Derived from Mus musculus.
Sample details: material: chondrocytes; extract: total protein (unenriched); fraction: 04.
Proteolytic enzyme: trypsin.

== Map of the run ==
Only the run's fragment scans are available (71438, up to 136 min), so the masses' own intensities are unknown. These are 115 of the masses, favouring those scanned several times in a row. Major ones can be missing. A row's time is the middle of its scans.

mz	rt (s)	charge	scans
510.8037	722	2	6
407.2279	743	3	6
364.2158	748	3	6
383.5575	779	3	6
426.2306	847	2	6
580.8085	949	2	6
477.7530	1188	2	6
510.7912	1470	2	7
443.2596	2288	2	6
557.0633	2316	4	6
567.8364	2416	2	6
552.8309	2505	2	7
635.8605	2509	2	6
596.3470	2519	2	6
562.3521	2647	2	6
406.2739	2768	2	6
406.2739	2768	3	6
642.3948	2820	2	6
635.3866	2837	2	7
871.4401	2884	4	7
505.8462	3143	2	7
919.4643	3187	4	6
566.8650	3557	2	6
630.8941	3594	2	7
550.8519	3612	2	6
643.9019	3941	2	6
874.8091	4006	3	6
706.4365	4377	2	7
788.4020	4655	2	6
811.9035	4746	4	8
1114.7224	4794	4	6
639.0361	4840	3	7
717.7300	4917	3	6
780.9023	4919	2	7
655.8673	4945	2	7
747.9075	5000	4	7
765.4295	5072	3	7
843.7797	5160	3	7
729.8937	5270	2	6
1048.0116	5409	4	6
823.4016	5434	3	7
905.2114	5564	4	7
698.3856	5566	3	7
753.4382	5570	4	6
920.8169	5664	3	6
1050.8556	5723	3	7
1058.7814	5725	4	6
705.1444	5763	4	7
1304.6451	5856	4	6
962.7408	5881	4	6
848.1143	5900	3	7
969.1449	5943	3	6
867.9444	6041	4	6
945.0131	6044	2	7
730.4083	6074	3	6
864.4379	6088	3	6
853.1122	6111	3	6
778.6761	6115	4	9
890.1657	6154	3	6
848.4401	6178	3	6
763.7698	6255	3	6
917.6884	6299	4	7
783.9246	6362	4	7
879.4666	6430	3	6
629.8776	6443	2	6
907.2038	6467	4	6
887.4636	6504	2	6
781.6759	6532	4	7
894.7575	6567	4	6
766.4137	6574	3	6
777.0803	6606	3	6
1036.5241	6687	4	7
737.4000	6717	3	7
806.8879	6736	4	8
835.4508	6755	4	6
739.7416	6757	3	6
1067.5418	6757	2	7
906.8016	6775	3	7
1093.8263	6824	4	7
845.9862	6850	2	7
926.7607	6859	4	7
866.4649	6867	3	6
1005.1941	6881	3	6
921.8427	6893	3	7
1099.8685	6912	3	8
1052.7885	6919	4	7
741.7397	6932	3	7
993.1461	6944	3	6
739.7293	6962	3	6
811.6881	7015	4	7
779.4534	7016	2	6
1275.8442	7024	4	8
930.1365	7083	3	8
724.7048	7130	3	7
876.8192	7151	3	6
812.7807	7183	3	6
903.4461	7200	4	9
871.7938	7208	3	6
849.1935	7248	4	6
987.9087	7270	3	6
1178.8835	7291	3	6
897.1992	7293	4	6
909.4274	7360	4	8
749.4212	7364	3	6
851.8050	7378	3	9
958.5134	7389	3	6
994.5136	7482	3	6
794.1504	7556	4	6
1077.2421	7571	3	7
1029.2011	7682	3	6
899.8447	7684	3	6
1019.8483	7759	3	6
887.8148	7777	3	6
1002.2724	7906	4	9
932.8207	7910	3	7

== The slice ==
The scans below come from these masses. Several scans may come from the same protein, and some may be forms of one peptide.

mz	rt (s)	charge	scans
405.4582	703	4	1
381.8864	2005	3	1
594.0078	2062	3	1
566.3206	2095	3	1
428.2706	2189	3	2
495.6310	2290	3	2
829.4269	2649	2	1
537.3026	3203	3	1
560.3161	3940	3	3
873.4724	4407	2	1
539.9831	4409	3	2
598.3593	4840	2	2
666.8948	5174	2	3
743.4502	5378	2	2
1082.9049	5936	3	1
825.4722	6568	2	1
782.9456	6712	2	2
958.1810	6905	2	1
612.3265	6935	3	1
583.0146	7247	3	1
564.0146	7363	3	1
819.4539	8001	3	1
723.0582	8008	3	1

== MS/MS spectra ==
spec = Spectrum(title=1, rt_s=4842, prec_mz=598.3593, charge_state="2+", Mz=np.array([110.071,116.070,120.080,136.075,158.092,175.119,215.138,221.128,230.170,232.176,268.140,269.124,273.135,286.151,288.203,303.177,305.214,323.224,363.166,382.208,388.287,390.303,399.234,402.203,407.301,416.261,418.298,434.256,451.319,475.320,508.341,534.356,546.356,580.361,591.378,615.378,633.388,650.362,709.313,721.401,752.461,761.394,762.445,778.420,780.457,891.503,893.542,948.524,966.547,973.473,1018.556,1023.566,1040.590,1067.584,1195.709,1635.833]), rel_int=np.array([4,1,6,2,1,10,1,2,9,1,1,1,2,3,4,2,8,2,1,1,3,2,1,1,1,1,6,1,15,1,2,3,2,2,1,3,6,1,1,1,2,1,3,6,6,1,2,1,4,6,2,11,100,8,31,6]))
Call: (tmtpro)-LYQAIQR, unlikely; or (tmtpro)-LQYAIQR, unlikely
Ions assigned, assuming the first:
mz,ion
175.119,y1
303.177,y2
416.261,y3
778.420,y6
418.298,b1
780.457,b4
893.542,b5
158.092,y1-NH3
286.151,y2-NH3
399.234,y3-NH3
761.394,y6-NH3
762.445,b4-H2O
390.303,a1
752.461,a4
1195.709,p
136.075,imm(Y)
305.214,tag ion

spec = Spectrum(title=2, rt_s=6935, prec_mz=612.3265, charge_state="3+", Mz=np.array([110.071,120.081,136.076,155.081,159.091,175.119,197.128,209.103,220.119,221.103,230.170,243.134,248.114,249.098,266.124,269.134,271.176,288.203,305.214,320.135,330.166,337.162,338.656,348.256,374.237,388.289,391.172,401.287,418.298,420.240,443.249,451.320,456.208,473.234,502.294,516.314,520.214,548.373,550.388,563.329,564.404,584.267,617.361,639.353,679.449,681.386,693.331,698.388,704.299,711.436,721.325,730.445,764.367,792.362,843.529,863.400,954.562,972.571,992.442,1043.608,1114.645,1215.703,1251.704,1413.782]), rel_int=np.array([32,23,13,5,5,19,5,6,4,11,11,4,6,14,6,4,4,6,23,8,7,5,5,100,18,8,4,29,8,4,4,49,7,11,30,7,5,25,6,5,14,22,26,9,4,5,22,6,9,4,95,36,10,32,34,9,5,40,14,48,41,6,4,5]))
Call: (tmtpro)-C(triox)QHAAEIITDLLR, probable
Ions assigned:
mz,ion
175.119,y1
288.203,y2
401.287,y3
516.314,y4
617.361,y5
730.445,y6
843.529,y7
972.571,y8
1043.608,y9
1114.645,y10
1251.704,y11
456.208,b1
584.267,b2
721.325,b3
792.362,b4
863.400,b5
992.442,b6
271.176,y2-NH3
954.562,y8-H2O
681.386,y12-H2O++
704.299,b3-NH3
693.331,a3
764.367,a4
209.103,HA internal
243.134,EI internal
266.124,QH internal
330.166,ITD internal
337.162,QHA internal
443.249,IITD internal
110.071,imm(H)
305.214,tag ion

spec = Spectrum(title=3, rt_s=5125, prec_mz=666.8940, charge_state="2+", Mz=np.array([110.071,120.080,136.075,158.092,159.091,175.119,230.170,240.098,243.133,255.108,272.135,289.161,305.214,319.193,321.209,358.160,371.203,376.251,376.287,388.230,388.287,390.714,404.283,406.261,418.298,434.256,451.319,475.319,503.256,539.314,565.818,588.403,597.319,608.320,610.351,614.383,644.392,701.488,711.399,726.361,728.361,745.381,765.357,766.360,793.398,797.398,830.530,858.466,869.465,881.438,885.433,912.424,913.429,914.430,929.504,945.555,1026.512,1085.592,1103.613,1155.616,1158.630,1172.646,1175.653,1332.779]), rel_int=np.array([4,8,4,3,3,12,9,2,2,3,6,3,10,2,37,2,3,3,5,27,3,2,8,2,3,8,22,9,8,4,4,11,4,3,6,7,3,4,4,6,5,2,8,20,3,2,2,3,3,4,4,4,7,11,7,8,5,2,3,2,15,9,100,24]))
Call: (tmtpro)-VALLEDVNR, confident
Ions assigned:
mz,ion
175.119,y1
289.161,y2
388.230,y3
503.256,y4
745.381,y6
858.466,y7
929.504,y8
404.283,b1
475.319,b2
588.403,b3
701.488,b4
830.530,b5
945.555,b6
158.092,y1-NH3
272.135,y2-NH3
371.203,y3-NH3
728.361,y6-NH3
376.287,a1
1332.779,p
358.160,LED internal
305.214,tag ion

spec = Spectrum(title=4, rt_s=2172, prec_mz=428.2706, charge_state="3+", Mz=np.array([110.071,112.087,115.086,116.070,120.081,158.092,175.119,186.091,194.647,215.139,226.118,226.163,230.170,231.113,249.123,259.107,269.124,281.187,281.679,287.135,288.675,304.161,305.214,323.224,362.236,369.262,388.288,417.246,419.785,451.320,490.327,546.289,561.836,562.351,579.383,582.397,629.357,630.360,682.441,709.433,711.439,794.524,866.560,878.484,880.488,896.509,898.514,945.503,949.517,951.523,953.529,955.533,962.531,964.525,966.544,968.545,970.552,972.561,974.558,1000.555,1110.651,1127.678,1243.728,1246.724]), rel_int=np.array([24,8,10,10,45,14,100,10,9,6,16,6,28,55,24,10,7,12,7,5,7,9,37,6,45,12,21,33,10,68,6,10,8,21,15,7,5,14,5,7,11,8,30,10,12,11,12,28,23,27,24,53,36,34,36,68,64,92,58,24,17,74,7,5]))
Call: (tmtpro)-GTVGNVK(tmtpro), possible
Ions assigned:
mz,ion
451.320,y1
226.163,y1++
362.236,b1
562.351,b3
305.214,tag ion

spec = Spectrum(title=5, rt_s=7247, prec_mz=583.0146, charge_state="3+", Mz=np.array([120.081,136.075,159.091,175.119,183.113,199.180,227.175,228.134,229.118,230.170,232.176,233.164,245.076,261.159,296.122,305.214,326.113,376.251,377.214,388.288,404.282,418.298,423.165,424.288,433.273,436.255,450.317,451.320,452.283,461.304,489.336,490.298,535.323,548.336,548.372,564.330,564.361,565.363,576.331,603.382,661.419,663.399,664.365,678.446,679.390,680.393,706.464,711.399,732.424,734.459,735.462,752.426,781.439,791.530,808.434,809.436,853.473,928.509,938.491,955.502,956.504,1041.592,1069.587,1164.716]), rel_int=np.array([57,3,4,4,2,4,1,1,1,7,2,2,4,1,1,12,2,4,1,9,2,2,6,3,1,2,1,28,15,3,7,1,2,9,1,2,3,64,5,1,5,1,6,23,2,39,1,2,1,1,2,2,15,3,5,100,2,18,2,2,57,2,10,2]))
Call: (tmtpro)-FLDEFLLNK(tmtpro), confident
Ions assigned:
mz,ion
451.320,y1
678.446,y3
791.530,y4
452.283,b1
565.363,b2
680.393,b3
809.436,b4
956.504,b5
1069.587,b6
548.336,y2-NH3
661.419,y3-NH3
938.491,b5-H2O
424.288,a1
781.439,a4
928.509,a5
1041.592,a6
199.180,LL-CO internal
227.175,LL internal
228.134,LN internal
229.118,LD internal
233.164,FL-CO internal
245.076,DE internal
261.159,FL internal
120.081,imm(F)
305.214,tag ion

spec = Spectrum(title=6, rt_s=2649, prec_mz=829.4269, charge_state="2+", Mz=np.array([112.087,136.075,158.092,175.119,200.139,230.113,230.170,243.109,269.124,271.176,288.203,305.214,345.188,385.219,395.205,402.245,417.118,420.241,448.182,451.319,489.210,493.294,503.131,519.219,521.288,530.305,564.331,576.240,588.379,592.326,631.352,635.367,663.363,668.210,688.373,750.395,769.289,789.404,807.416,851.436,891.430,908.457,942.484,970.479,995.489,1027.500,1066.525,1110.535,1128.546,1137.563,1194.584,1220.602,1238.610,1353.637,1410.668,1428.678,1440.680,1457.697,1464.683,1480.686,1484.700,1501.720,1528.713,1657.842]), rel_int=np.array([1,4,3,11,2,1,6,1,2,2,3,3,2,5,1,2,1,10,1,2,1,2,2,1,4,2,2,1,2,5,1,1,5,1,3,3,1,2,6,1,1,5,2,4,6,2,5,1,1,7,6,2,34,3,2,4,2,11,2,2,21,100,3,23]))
Call: (tmtpro)-DTAASGYGTQNIR, confident
Ions assigned:
mz,ion
175.119,y1
288.203,y2
402.245,y3
530.305,y4
631.352,y5
688.373,y6
851.436,y7
908.457,y8
995.489,y9
1066.525,y10
1137.563,y11
1238.610,y12
420.241,b1
521.288,b2
592.326,b3
663.363,b4
750.395,b5
807.416,b6
970.479,b7
1027.500,b8
1128.546,b9
158.092,y1-NH3
271.176,y2-NH3
385.219,y3-NH3
891.430,y8-NH3
1220.602,y12-H2O
789.404,b6-H2O
1110.535,b9-H2O
493.294,a2
564.331,a3
635.367,a4
942.484,a7
1657.842,p
230.113,TQ internal
243.109,QN internal
112.087,imm(R-NH3)
136.075,imm(Y)
305.214,tag ion

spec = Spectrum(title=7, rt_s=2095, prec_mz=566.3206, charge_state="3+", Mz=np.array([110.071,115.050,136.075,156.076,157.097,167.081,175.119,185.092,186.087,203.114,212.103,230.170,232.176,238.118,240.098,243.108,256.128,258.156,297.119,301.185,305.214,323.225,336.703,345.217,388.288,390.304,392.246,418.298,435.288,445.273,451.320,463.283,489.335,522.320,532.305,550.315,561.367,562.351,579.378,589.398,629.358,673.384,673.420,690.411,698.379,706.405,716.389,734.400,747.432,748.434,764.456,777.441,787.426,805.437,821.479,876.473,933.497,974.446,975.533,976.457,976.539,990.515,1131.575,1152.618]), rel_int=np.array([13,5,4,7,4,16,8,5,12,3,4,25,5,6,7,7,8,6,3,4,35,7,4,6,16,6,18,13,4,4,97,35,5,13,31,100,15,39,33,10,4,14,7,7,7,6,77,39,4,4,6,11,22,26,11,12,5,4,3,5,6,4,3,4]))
Call: (tmtpro)-SASPSAAGGQQK(tmtpro), confident
Ions assigned:
mz,ion
451.320,y1
579.378,y2
764.456,y4
821.479,y5
392.246,b1
463.283,b2
550.315,b3
734.400,b5
805.437,b6
876.473,b7
933.497,b8
990.515,b9
561.367,y2-H2O
562.351,y2-NH3
690.411,y3-NH3
747.432,y4-NH3
445.273,b2-H2O
532.305,b3-H2O
629.358,b4-H2O
716.389,b5-H2O
787.426,b6-H2O
435.288,a2
522.320,a3
706.405,a5
777.441,a6
115.050,GG internal
157.097,SP-CO internal
167.081,SP-H2O internal
185.092,SP internal
186.087,GQ internal
238.118,ASP-H2O internal
243.108,GGQ internal
256.128,ASP internal
305.214,tag ion

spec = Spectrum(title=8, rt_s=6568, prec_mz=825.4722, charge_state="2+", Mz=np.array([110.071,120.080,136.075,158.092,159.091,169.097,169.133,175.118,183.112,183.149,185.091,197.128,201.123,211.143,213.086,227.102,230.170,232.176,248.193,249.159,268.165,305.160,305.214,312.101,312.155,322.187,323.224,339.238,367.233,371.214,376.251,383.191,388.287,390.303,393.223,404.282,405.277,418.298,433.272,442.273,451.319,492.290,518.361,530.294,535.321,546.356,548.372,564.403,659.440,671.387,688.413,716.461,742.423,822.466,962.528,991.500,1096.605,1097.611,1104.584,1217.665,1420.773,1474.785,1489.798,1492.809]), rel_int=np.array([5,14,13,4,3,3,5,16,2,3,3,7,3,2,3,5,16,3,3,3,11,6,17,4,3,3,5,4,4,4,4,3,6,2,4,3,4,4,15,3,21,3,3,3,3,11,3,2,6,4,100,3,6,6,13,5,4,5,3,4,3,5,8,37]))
Call: (tmtpro)-QLIGMDPVAVFR, confident
Ions assigned:
mz,ion
175.118,y1
322.187,y2
492.290,y4
688.413,y6
991.500,y9
1104.584,y10
1217.665,y11
433.272,b1
546.356,b2
659.440,b3
716.461,b4
962.528,b6
158.092,y1-NH3
305.160,y2-NH3
671.387,y6-NH3
405.277,a1
518.361,a2
169.133,PV-CO internal
185.091,DP-CO internal
197.128,PV internal
213.086,DP internal
268.165,PVA internal
312.155,DPV internal
367.233,PVAV internal
383.191,DPVA internal
120.080,imm(F)
305.214,tag ion

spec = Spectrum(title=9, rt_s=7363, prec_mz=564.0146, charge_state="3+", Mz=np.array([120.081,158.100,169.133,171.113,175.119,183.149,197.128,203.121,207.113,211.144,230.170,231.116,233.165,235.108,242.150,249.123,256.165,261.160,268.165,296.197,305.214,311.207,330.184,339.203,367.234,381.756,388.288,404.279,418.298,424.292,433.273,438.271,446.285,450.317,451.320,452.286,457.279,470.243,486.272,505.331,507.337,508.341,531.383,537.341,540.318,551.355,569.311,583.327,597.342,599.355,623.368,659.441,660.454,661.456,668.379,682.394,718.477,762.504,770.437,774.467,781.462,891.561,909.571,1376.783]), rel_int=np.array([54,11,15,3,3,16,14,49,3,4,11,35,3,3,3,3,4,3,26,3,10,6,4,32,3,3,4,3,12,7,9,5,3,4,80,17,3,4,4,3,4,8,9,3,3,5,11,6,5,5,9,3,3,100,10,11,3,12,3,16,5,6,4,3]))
Call: MVVPVAALFTPLK(tmtpro), confident
Ions assigned:
mz,ion
451.320,y1
661.456,y3
762.504,y4
381.756,y4++
909.571,y5
231.116,b2
330.184,b3
597.342,b6
668.379,b7
781.462,b8
891.561,y5-H2O
446.285,y5-H2O++
203.121,a2
169.133,VP-CO internal
171.113,VA internal
183.149,PL-CO internal
197.128,VP internal
211.144,PL internal
233.165,LF-CO internal
242.150,VAA internal
249.123,FT internal
256.165,AAL internal
261.160,LF internal
268.165,PVA internal
296.197,VVP internal
339.203,PVAA internal
367.234,VPVA internal
452.286,PVAAL internal
599.355,PVAALF internal
120.081,imm(F)
305.214,tag ion

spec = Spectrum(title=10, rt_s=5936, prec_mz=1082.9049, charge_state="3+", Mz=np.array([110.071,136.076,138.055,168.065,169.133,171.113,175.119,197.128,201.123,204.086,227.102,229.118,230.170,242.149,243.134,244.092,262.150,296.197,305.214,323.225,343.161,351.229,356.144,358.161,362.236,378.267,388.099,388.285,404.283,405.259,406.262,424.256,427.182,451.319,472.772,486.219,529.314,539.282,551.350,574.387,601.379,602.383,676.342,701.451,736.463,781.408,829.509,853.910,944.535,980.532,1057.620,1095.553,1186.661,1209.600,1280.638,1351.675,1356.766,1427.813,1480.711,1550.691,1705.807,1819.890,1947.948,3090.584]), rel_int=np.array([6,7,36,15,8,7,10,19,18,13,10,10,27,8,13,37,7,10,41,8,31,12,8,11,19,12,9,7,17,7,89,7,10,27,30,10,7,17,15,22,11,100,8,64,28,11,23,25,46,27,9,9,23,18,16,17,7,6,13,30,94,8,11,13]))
Call: (tmtpro)-TPVVQDLELGALPEEAAGGDEDREK(tmtpro), confident
Ions assigned:
mz,ion
451.319,y1
736.463,y3
980.532,y5
1095.553,y6
1209.600,y8
1280.638,y9
1351.675,y10
676.342,y10++
1480.711,y11
853.910,y13++
1819.890,y14
1947.948,y16
406.262,b1
602.383,b3
701.451,b4
829.509,b5
944.535,b6
1057.620,b7
1186.661,b8
1356.766,b10
1427.813,b11
539.282,y6-H2O++
378.267,a1
574.387,a3
169.133,PV-CO internal
171.113,LG internal
197.128,PV internal
201.123,DL-CO internal
227.102,PE internal
229.118,DL internal
242.149,LGA internal
243.134,LE internal
244.092,QD internal
296.197,PVV internal
343.161,VQD internal
356.144,PEE internal
358.161,DLE internal
424.256,PVVQ internal
427.182,PEEA internal
486.219,QDLE internal
305.214,tag ion

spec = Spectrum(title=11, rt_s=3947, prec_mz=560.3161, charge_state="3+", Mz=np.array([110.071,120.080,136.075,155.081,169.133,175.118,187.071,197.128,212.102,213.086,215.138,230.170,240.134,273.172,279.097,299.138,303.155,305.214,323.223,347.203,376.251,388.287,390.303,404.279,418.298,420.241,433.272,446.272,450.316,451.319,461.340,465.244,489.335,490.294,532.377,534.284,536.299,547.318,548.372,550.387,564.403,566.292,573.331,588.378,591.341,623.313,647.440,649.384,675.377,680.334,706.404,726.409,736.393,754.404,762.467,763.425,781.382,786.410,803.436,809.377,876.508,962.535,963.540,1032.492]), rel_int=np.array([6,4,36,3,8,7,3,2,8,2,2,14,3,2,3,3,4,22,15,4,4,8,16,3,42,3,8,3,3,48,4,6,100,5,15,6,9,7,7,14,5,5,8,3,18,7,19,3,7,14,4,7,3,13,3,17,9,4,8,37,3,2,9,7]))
Call: (tmtpro)-GSSLGGLQQTVTAR, probable
Ions assigned:
mz,ion
175.118,y1
347.203,y3
446.272,y4
547.318,y5
675.377,y6
803.436,y7
536.299,b3
649.384,b4
706.404,b5
763.425,b6
876.508,b7
786.410,y7-NH3
305.214,tag ion
Probably co-isolated: (tmtpro)-QGTYYDPVK(tmtpro), 3+, precursor 560.31. Ions: y1 451.319, b2 490.294, y2 550.387, b3 591.341, y3 647.440, b4 754.404, y4 762.467, b6 1032.492

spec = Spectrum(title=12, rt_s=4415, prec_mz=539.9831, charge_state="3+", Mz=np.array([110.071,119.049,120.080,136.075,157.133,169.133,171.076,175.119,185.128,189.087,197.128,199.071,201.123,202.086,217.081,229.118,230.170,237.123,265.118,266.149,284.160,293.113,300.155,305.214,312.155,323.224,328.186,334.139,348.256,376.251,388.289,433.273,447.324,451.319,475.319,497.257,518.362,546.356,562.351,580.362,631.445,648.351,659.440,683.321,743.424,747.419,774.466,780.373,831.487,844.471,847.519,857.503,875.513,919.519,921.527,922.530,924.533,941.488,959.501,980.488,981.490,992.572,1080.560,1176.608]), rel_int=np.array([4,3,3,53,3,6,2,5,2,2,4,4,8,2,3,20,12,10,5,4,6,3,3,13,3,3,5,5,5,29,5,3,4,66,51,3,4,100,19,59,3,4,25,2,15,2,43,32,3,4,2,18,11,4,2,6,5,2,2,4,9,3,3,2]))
Call: (tmtpro)-AVALDTYEK(tmtpro), confident
Ions assigned:
mz,ion
451.319,y1
580.362,y2
743.424,y3
844.471,y4
959.501,y5
376.251,b1
475.319,b2
546.356,b3
659.440,b4
774.466,b5
875.513,b6
562.351,y2-H2O
941.488,y5-H2O
857.503,b6-H2O
348.256,a1
447.324,a2
518.362,a3
631.445,a4
847.519,a6
157.133,AL-CO internal
185.128,AL internal
189.087,DT-CO internal
199.071,DT-H2O internal
201.123,LD-CO internal
217.081,DT internal
229.118,LD internal
237.123,TY-CO internal
265.118,TY internal
293.113,YE internal
300.155,ALD internal
136.075,imm(Y)
305.214,tag ion

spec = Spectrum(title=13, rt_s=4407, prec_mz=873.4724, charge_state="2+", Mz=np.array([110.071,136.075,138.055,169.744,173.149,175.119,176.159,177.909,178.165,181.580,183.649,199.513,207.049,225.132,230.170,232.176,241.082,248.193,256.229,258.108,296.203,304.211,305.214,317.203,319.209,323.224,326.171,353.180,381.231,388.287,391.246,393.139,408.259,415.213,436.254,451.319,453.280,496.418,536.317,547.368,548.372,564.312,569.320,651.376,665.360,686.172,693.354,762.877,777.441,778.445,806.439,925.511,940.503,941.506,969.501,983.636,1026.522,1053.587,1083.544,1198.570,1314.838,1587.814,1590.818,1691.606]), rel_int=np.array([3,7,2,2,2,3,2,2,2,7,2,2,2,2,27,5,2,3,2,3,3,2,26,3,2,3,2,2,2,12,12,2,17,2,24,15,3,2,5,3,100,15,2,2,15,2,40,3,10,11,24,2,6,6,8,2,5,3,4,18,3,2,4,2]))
Call: (tmtpro)-MQELYGGDPK(tmtpro), confident
Ions assigned:
mz,ion
451.319,y1
548.372,y2
777.441,y5
940.503,y6
1053.587,y7
436.254,b1
564.312,b2
693.354,b3
806.439,b4
969.501,b5
1026.522,b6
1083.544,b7
1198.570,b8
408.259,a1
536.317,a2
665.360,a3
778.445,a4
941.506,a5
258.108,QE internal
393.139,YGGD internal
136.075,imm(Y)
305.214,tag ion

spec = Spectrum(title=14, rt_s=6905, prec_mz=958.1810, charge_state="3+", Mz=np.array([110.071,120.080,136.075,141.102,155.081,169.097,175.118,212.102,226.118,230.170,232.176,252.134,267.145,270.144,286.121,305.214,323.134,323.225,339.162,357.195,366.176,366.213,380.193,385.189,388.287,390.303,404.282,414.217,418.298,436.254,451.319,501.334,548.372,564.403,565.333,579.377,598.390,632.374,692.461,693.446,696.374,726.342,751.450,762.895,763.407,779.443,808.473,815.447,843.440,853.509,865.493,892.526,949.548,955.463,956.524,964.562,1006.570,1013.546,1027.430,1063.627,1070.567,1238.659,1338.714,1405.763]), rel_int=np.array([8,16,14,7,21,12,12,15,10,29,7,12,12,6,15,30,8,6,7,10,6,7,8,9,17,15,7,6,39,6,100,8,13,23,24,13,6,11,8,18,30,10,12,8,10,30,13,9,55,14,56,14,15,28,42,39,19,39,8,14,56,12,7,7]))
Call: (tmtpro)-IM(ox)MFIGGPATQGPGMVVGDELK(tmtpro), probable
Ions assigned:
mz,ion
451.319,y1
564.403,y2
693.446,y3
808.473,y4
865.493,y5
964.562,y6
1063.627,y7
1405.763,y11
418.298,b1
565.333,b2
696.374,b3
843.440,b4
956.524,b5
1013.546,b6
1070.567,b7
1238.659,b9
501.334,b2-CH4SO
632.374,b3-CH4SO
779.443,b4-CH4SO
892.526,b5-CH4SO
949.548,b6-CH4SO
1006.570,b7-CH4SO
390.303,a1
815.447,a4
141.102,PA-CO internal
155.081,GP internal
169.097,PA internal
212.102,GGP internal
226.118,GPA internal
252.134,PAT-H2O internal
270.144,PAT internal
286.121,PGM internal
385.189,PGMV internal
120.080,imm(F)
305.214,tag ion

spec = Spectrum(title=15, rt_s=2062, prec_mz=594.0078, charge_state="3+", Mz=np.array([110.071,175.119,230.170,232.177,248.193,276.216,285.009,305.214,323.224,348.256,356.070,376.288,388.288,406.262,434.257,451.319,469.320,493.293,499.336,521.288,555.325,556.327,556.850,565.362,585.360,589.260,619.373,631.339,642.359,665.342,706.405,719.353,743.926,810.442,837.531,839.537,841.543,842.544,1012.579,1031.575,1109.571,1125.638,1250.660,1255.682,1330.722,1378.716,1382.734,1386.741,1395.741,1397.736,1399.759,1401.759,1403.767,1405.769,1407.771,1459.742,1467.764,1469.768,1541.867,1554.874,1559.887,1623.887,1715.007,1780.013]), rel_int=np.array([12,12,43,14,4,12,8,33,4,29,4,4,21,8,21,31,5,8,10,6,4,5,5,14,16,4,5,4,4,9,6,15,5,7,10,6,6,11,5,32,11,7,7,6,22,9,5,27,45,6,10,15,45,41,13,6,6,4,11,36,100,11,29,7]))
Call: (tmtpro)-ESM(ox)DK(tmtpro)NK(tmtpro), probable
Ions assigned:
mz,ion
451.319,y1
565.362,y2
499.336,y3++
556.850,y4++
434.257,b1
521.288,b2
719.353,b4-CH4SO
406.262,a1
493.293,a2
1780.013,p
305.214,tag ion

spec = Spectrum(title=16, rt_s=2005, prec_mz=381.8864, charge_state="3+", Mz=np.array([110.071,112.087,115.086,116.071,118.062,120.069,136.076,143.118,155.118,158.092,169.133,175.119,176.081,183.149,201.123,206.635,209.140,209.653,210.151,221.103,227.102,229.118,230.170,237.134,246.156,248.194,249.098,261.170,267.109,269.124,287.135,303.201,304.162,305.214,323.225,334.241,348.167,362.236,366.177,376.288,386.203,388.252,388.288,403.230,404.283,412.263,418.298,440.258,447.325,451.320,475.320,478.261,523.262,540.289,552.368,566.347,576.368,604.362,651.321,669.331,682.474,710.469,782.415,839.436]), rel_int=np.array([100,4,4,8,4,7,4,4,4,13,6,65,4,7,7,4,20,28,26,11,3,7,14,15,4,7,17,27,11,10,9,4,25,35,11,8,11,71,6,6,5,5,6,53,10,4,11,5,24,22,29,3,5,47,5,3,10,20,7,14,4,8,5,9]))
Call: (tmtpro)-GLEHVER, confident
Ions assigned:
mz,ion
175.119,y1
304.162,y2
403.230,y3
540.289,y4
669.331,y5
782.415,y6
362.236,b1
475.320,b2
604.362,b3
158.092,y1-NH3
287.135,y2-NH3
386.203,y3-NH3
523.262,y4-NH3
651.321,y5-H2O
334.241,a1
447.325,a2
576.368,a3
201.123,VE-CO internal
209.140,HV-CO internal
229.118,VE internal
237.134,HV internal
249.098,EH-H2O internal
267.109,EH internal
348.167,EHV-H2O internal
366.177,EHV internal
110.071,imm(H)
112.087,imm(R-NH3)
305.214,tag ion

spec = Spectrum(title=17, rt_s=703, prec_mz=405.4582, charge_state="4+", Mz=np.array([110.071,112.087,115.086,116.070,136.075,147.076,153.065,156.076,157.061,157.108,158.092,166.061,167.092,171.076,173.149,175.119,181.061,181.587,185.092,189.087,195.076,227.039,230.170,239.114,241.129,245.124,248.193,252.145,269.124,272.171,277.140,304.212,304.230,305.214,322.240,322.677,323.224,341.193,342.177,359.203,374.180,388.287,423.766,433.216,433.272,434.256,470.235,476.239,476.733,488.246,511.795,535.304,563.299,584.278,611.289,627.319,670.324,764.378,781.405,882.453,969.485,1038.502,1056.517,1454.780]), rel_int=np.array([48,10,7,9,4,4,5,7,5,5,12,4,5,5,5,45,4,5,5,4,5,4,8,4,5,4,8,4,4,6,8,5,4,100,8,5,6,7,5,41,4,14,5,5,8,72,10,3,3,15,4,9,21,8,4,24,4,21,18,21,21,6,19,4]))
Call: (tmtpro)-EESSTHREPSR, confident
Ions assigned:
mz,ion
175.119,y1
359.203,y3
488.246,y4
322.677,y5++
781.405,y6
882.453,y7
969.485,y8
1056.517,y9
434.256,b1
563.299,b2
157.108,y1-H2O
158.092,y1-NH3
245.124,y2-NH3
341.193,y3-H2O
342.177,y3-NH3
470.235,y4-H2O
627.319,y5-NH3
764.378,y6-NH3
433.216,y7-NH3++
476.239,y8-H2O++
476.733,y8-NH3++
1038.502,y9-H2O
584.278,y10-H2O++
535.304,a2
171.076,ST-H2O internal
185.092,PS internal
189.087,ST internal
239.114,TH internal
110.071,imm(H)
112.087,imm(R-NH3)
305.214,tag ion

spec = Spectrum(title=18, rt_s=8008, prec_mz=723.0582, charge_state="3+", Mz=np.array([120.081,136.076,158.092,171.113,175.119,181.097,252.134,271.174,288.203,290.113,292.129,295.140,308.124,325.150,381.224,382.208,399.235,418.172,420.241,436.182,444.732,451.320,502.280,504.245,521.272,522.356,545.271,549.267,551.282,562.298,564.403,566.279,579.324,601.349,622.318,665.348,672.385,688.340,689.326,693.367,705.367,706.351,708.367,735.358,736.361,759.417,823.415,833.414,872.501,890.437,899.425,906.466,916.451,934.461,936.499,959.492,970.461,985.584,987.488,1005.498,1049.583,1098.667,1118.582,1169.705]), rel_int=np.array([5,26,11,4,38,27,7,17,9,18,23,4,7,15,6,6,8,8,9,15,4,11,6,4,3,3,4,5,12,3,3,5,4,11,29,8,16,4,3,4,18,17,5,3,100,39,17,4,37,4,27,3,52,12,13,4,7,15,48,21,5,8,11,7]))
Call: (tmtpro)-DMANPTALLLSAVM(ox)MLR, likely; or (tmtpro)-DMANPTALLLSAVMM(ox)LR, unlikely
Ions assigned, assuming the first:
mz,ion
175.119,y1
288.203,y2
566.279,y4
665.348,y5
823.415,y7
936.499,y8
1049.583,y9
420.241,b1
551.282,b2
622.318,b3
736.361,b4
833.414,b5
934.461,b6
1005.498,b7
1118.582,b8
158.092,y1-NH3
271.174,y2-NH3
502.280,y4-CH4SO
601.349,y5-CH4SO
672.385,y6-CH4SO
759.417,y7-CH4SO
872.501,y8-CH4SO
985.584,y9-CH4SO
1098.667,y10-CH4SO
1169.705,y11-CH4SO
916.451,b6-H2O
987.488,b7-H2O
708.367,a4
906.466,a6
171.113,AV internal

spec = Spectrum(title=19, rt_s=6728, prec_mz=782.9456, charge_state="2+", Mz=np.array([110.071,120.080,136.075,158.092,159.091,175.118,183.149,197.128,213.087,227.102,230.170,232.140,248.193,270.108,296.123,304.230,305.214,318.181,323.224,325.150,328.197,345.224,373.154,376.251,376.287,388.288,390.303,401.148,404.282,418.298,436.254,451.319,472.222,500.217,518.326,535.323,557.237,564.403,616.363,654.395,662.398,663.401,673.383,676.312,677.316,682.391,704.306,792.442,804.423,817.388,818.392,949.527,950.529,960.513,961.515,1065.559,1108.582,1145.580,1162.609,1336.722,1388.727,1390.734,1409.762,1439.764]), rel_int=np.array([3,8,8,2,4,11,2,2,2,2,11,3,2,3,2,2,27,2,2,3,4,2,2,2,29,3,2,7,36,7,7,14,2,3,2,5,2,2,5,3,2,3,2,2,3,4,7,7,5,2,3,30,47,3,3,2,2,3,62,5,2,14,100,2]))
Call: (tmtpro)-VPDGMVGFIIGR, confident
Ions assigned:
mz,ion
175.118,y1
232.140,y2
345.224,y3
662.398,y6
949.527,y9
404.282,b1
616.363,b3
673.383,b4
804.423,b5
960.513,b7
158.092,y1-NH3
328.197,y3-NH3
376.287,a1
270.108,PDG internal
318.181,GFI internal
401.148,PDGM internal
500.217,PDGMV internal
557.237,PDGMVG internal
120.080,imm(F)
305.214,tag ion
961.515,b7 isotope

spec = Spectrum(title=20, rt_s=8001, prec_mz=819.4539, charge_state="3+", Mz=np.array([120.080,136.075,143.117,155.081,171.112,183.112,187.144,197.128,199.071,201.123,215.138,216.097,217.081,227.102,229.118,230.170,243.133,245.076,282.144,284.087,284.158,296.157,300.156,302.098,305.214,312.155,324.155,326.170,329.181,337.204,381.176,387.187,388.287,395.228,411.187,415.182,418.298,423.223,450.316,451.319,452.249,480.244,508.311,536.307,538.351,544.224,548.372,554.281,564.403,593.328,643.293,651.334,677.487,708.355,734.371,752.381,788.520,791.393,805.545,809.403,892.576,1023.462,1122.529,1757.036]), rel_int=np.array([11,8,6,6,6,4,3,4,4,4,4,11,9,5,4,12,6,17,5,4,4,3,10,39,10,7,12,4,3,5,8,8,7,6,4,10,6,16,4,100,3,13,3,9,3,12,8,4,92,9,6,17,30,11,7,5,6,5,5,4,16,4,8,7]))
Call: DEGLEVGPPEVLDTLSQLLK(tmtpro), confident
Ions assigned:
mz,ion
451.319,y1
564.403,y2
677.487,y3
805.545,y4
892.576,y5
1757.036,y13
245.076,b2
302.098,b3
415.182,b4
544.224,b5
643.293,b6
1023.462,b10
1122.529,b11
788.520,y4-NH3
284.087,b3-H2O
217.081,a2
387.187,a4
143.117,GL-CO internal
155.081,GP internal
171.112,GL internal
183.112,LS-H2O internal
187.144,TL-CO internal
197.128,TL-H2O internal
201.123,LS internal
215.138,TL internal
216.097,SQ internal
227.102,PE internal
229.118,EV internal
243.133,LE internal
282.144,EGL-H2O internal
300.156,EGL internal
324.155,PPE internal
326.170,PEV internal
329.181,LSQ internal
381.176,GPPE internal
423.223,PPEV internal
536.307,PPEVL internal
554.281,PEVLD internal
651.334,PPEVLD internal
305.214,tag ion

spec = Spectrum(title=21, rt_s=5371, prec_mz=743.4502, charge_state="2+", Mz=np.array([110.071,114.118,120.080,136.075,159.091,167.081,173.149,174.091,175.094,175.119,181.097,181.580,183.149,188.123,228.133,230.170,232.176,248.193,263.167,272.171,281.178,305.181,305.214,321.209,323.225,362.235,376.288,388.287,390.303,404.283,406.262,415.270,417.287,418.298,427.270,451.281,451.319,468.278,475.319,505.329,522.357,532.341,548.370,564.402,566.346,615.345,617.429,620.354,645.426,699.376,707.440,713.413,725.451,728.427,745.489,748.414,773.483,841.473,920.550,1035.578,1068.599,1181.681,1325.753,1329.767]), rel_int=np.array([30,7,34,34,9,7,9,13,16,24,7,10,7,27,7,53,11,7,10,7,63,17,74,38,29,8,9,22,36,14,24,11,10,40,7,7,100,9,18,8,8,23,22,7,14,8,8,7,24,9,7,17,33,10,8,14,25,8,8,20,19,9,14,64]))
Call: (tmtpro)-LGGLQFDK(tmtpro), confident
Ions assigned:
mz,ion
451.319,y1
566.346,y2
713.413,y3
841.473,y4
1068.599,y7
418.298,b1
475.319,b2
532.341,b3
645.426,b4
773.483,b5
920.550,b6
1035.578,b7
390.303,a1
617.429,a4
745.489,a5
228.133,GGL internal
120.080,imm(F)
305.214,tag ion

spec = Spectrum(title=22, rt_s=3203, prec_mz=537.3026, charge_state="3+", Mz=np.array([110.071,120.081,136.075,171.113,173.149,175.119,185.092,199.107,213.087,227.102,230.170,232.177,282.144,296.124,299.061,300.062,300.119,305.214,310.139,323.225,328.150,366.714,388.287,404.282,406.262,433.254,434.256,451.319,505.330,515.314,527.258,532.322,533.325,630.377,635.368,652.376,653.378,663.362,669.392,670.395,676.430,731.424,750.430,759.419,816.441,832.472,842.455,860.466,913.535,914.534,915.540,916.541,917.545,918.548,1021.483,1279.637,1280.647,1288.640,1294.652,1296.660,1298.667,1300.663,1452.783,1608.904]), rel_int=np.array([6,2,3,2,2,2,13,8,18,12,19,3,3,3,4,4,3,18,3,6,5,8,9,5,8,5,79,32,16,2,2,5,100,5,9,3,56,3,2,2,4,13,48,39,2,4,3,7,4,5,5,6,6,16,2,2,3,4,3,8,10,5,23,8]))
Call: (tmtpro)-EVPETPDSK(tmtpro), confident
Ions assigned:
mz,ion
451.319,y1
653.378,y3
750.430,y4
434.256,b1
533.325,b2
630.377,b3
759.419,b4
860.466,b5
635.368,y3-H2O
366.714,y4-H2O++
515.314,b2-H2O
842.455,b5-H2O
406.262,a1
505.330,a2
731.424,a4
832.472,a5
171.113,TP-CO internal
185.092,PD-CO internal
199.107,TP internal
213.087,PD internal
227.102,PE internal
300.119,PDS internal
310.139,PET-H2O internal
328.150,PET internal
305.214,tag ion

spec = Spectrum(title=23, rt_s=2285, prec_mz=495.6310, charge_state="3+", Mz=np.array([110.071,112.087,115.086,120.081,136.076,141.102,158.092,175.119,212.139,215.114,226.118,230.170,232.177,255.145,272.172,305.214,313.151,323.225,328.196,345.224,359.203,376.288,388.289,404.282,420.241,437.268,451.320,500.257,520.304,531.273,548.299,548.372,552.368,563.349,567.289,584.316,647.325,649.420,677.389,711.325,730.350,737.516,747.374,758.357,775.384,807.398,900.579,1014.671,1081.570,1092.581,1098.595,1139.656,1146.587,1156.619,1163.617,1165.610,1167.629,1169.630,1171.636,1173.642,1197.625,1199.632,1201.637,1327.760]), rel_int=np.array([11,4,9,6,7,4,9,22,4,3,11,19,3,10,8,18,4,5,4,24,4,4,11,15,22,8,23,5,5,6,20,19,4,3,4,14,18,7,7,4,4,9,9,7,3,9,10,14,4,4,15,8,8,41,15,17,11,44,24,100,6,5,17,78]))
Call: unassigned

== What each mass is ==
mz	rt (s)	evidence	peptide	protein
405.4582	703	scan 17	(tmtpro)-EESSTHREPSR	Myo9b
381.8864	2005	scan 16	(tmtpro)-GLEHVER	Myo9b
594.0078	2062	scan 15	(tmtpro)-ESM(ox)DK(tmtpro)NK(tmtpro)	Idh3a
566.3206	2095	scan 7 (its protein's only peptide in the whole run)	(tmtpro)-SASPSAAGGQQK(tmtpro)	Znf800 (rests on one peptide)
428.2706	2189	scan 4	(tmtpro)-GTVGNVK(tmtpro) (uncertain)	Htatsf1, if the peptide is right
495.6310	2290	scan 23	not assigned	-
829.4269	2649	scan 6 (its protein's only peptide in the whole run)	(tmtpro)-DTAASGYGTQNIR	Nosip (rests on one peptide)
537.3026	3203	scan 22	(tmtpro)-EVPETPDSK(tmtpro)	Htatsf1
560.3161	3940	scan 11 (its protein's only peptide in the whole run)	(tmtpro)-GSSLGGLQQTVTAR	Ptprs (rests on one peptide)
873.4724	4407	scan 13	(tmtpro)-MQELYGGDPK(tmtpro)	Htatsf1
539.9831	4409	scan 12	(tmtpro)-AVALDTYEK(tmtpro)	Cog4
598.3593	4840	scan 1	(tmtpro)-LYQAIQR (only a guess)	Cog4, if the peptide is right
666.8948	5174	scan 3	(tmtpro)-VALLEDVNR	Myo9b
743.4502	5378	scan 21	(tmtpro)-LGGLQFDK(tmtpro)	Cog4
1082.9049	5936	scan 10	(tmtpro)-TPVVQDLELGALPEEAAGGDEDREK(tmtpro)	a variant or close relative of Myo9b
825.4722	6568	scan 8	(tmtpro)-QLIGMDPVAVFR	Myo9b
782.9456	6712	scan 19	(tmtpro)-VPDGMVGFIIGR	Fubp1
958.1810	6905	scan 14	(tmtpro)-IM(ox)MFIGGPATQGPGMVVGDELK(tmtpro)	Sec23a
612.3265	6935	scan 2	(tmtpro)-C(triox)QHAAEIITDLLR	Fubp1
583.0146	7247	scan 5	(tmtpro)-FLDEFLLNK(tmtpro)	Myo9b
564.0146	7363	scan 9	MVVPVAALFTPLK(tmtpro)	Sec23a
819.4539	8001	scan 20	DEGLEVGPPEVLDTLSQLLK(tmtpro)	Myo9b
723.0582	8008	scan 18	(tmtpro)-DMANPTALLLSAVM(ox)MLR (site uncertain)	Idh3a

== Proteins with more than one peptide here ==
- Scans 2 and 19: 2 peptides of Far upstream element-binding protein 1 (Fubp1, Q91WJ8). These scans cover residues 103-114 and 328-340 of its 651 residues.
- Scans 3, 5, 8, 10, 16, 17 and 20: 7 peptides of Unconventional myosin-IXb (Myo9b, Q9QY06) or of its close relatives.
- Scans 9 and 14: 2 peptides of Protein transport protein Sec23A (Sec23a, Q01405). These scans cover residues 34-46 and 286-307 of its 765 residues.
- Scans 12 and 21: 2 peptides of Conserved oligomeric Golgi complex subunit 4 (Cog4, Q8R1U1). These scans cover residues 435-443 and 699-706 of its 785 residues. Scan 1 may belong here too.
- Scans 13 and 22: 2 peptides of 17S U2 SnRNP complex component HTATSF1 (Htatsf1, Q8BGC0). These scans cover residues 18-27 and 105-113 of its 757 residues. Scan 4 may belong here too.
- Scans 15 and 18: 2 peptides of Isocitrate dehydrogenase [NAD] subunit alpha, mitochondrial (Idh3a, Q9D6R2). These scans cover residues 86-92 and 300-316 of its 366 residues.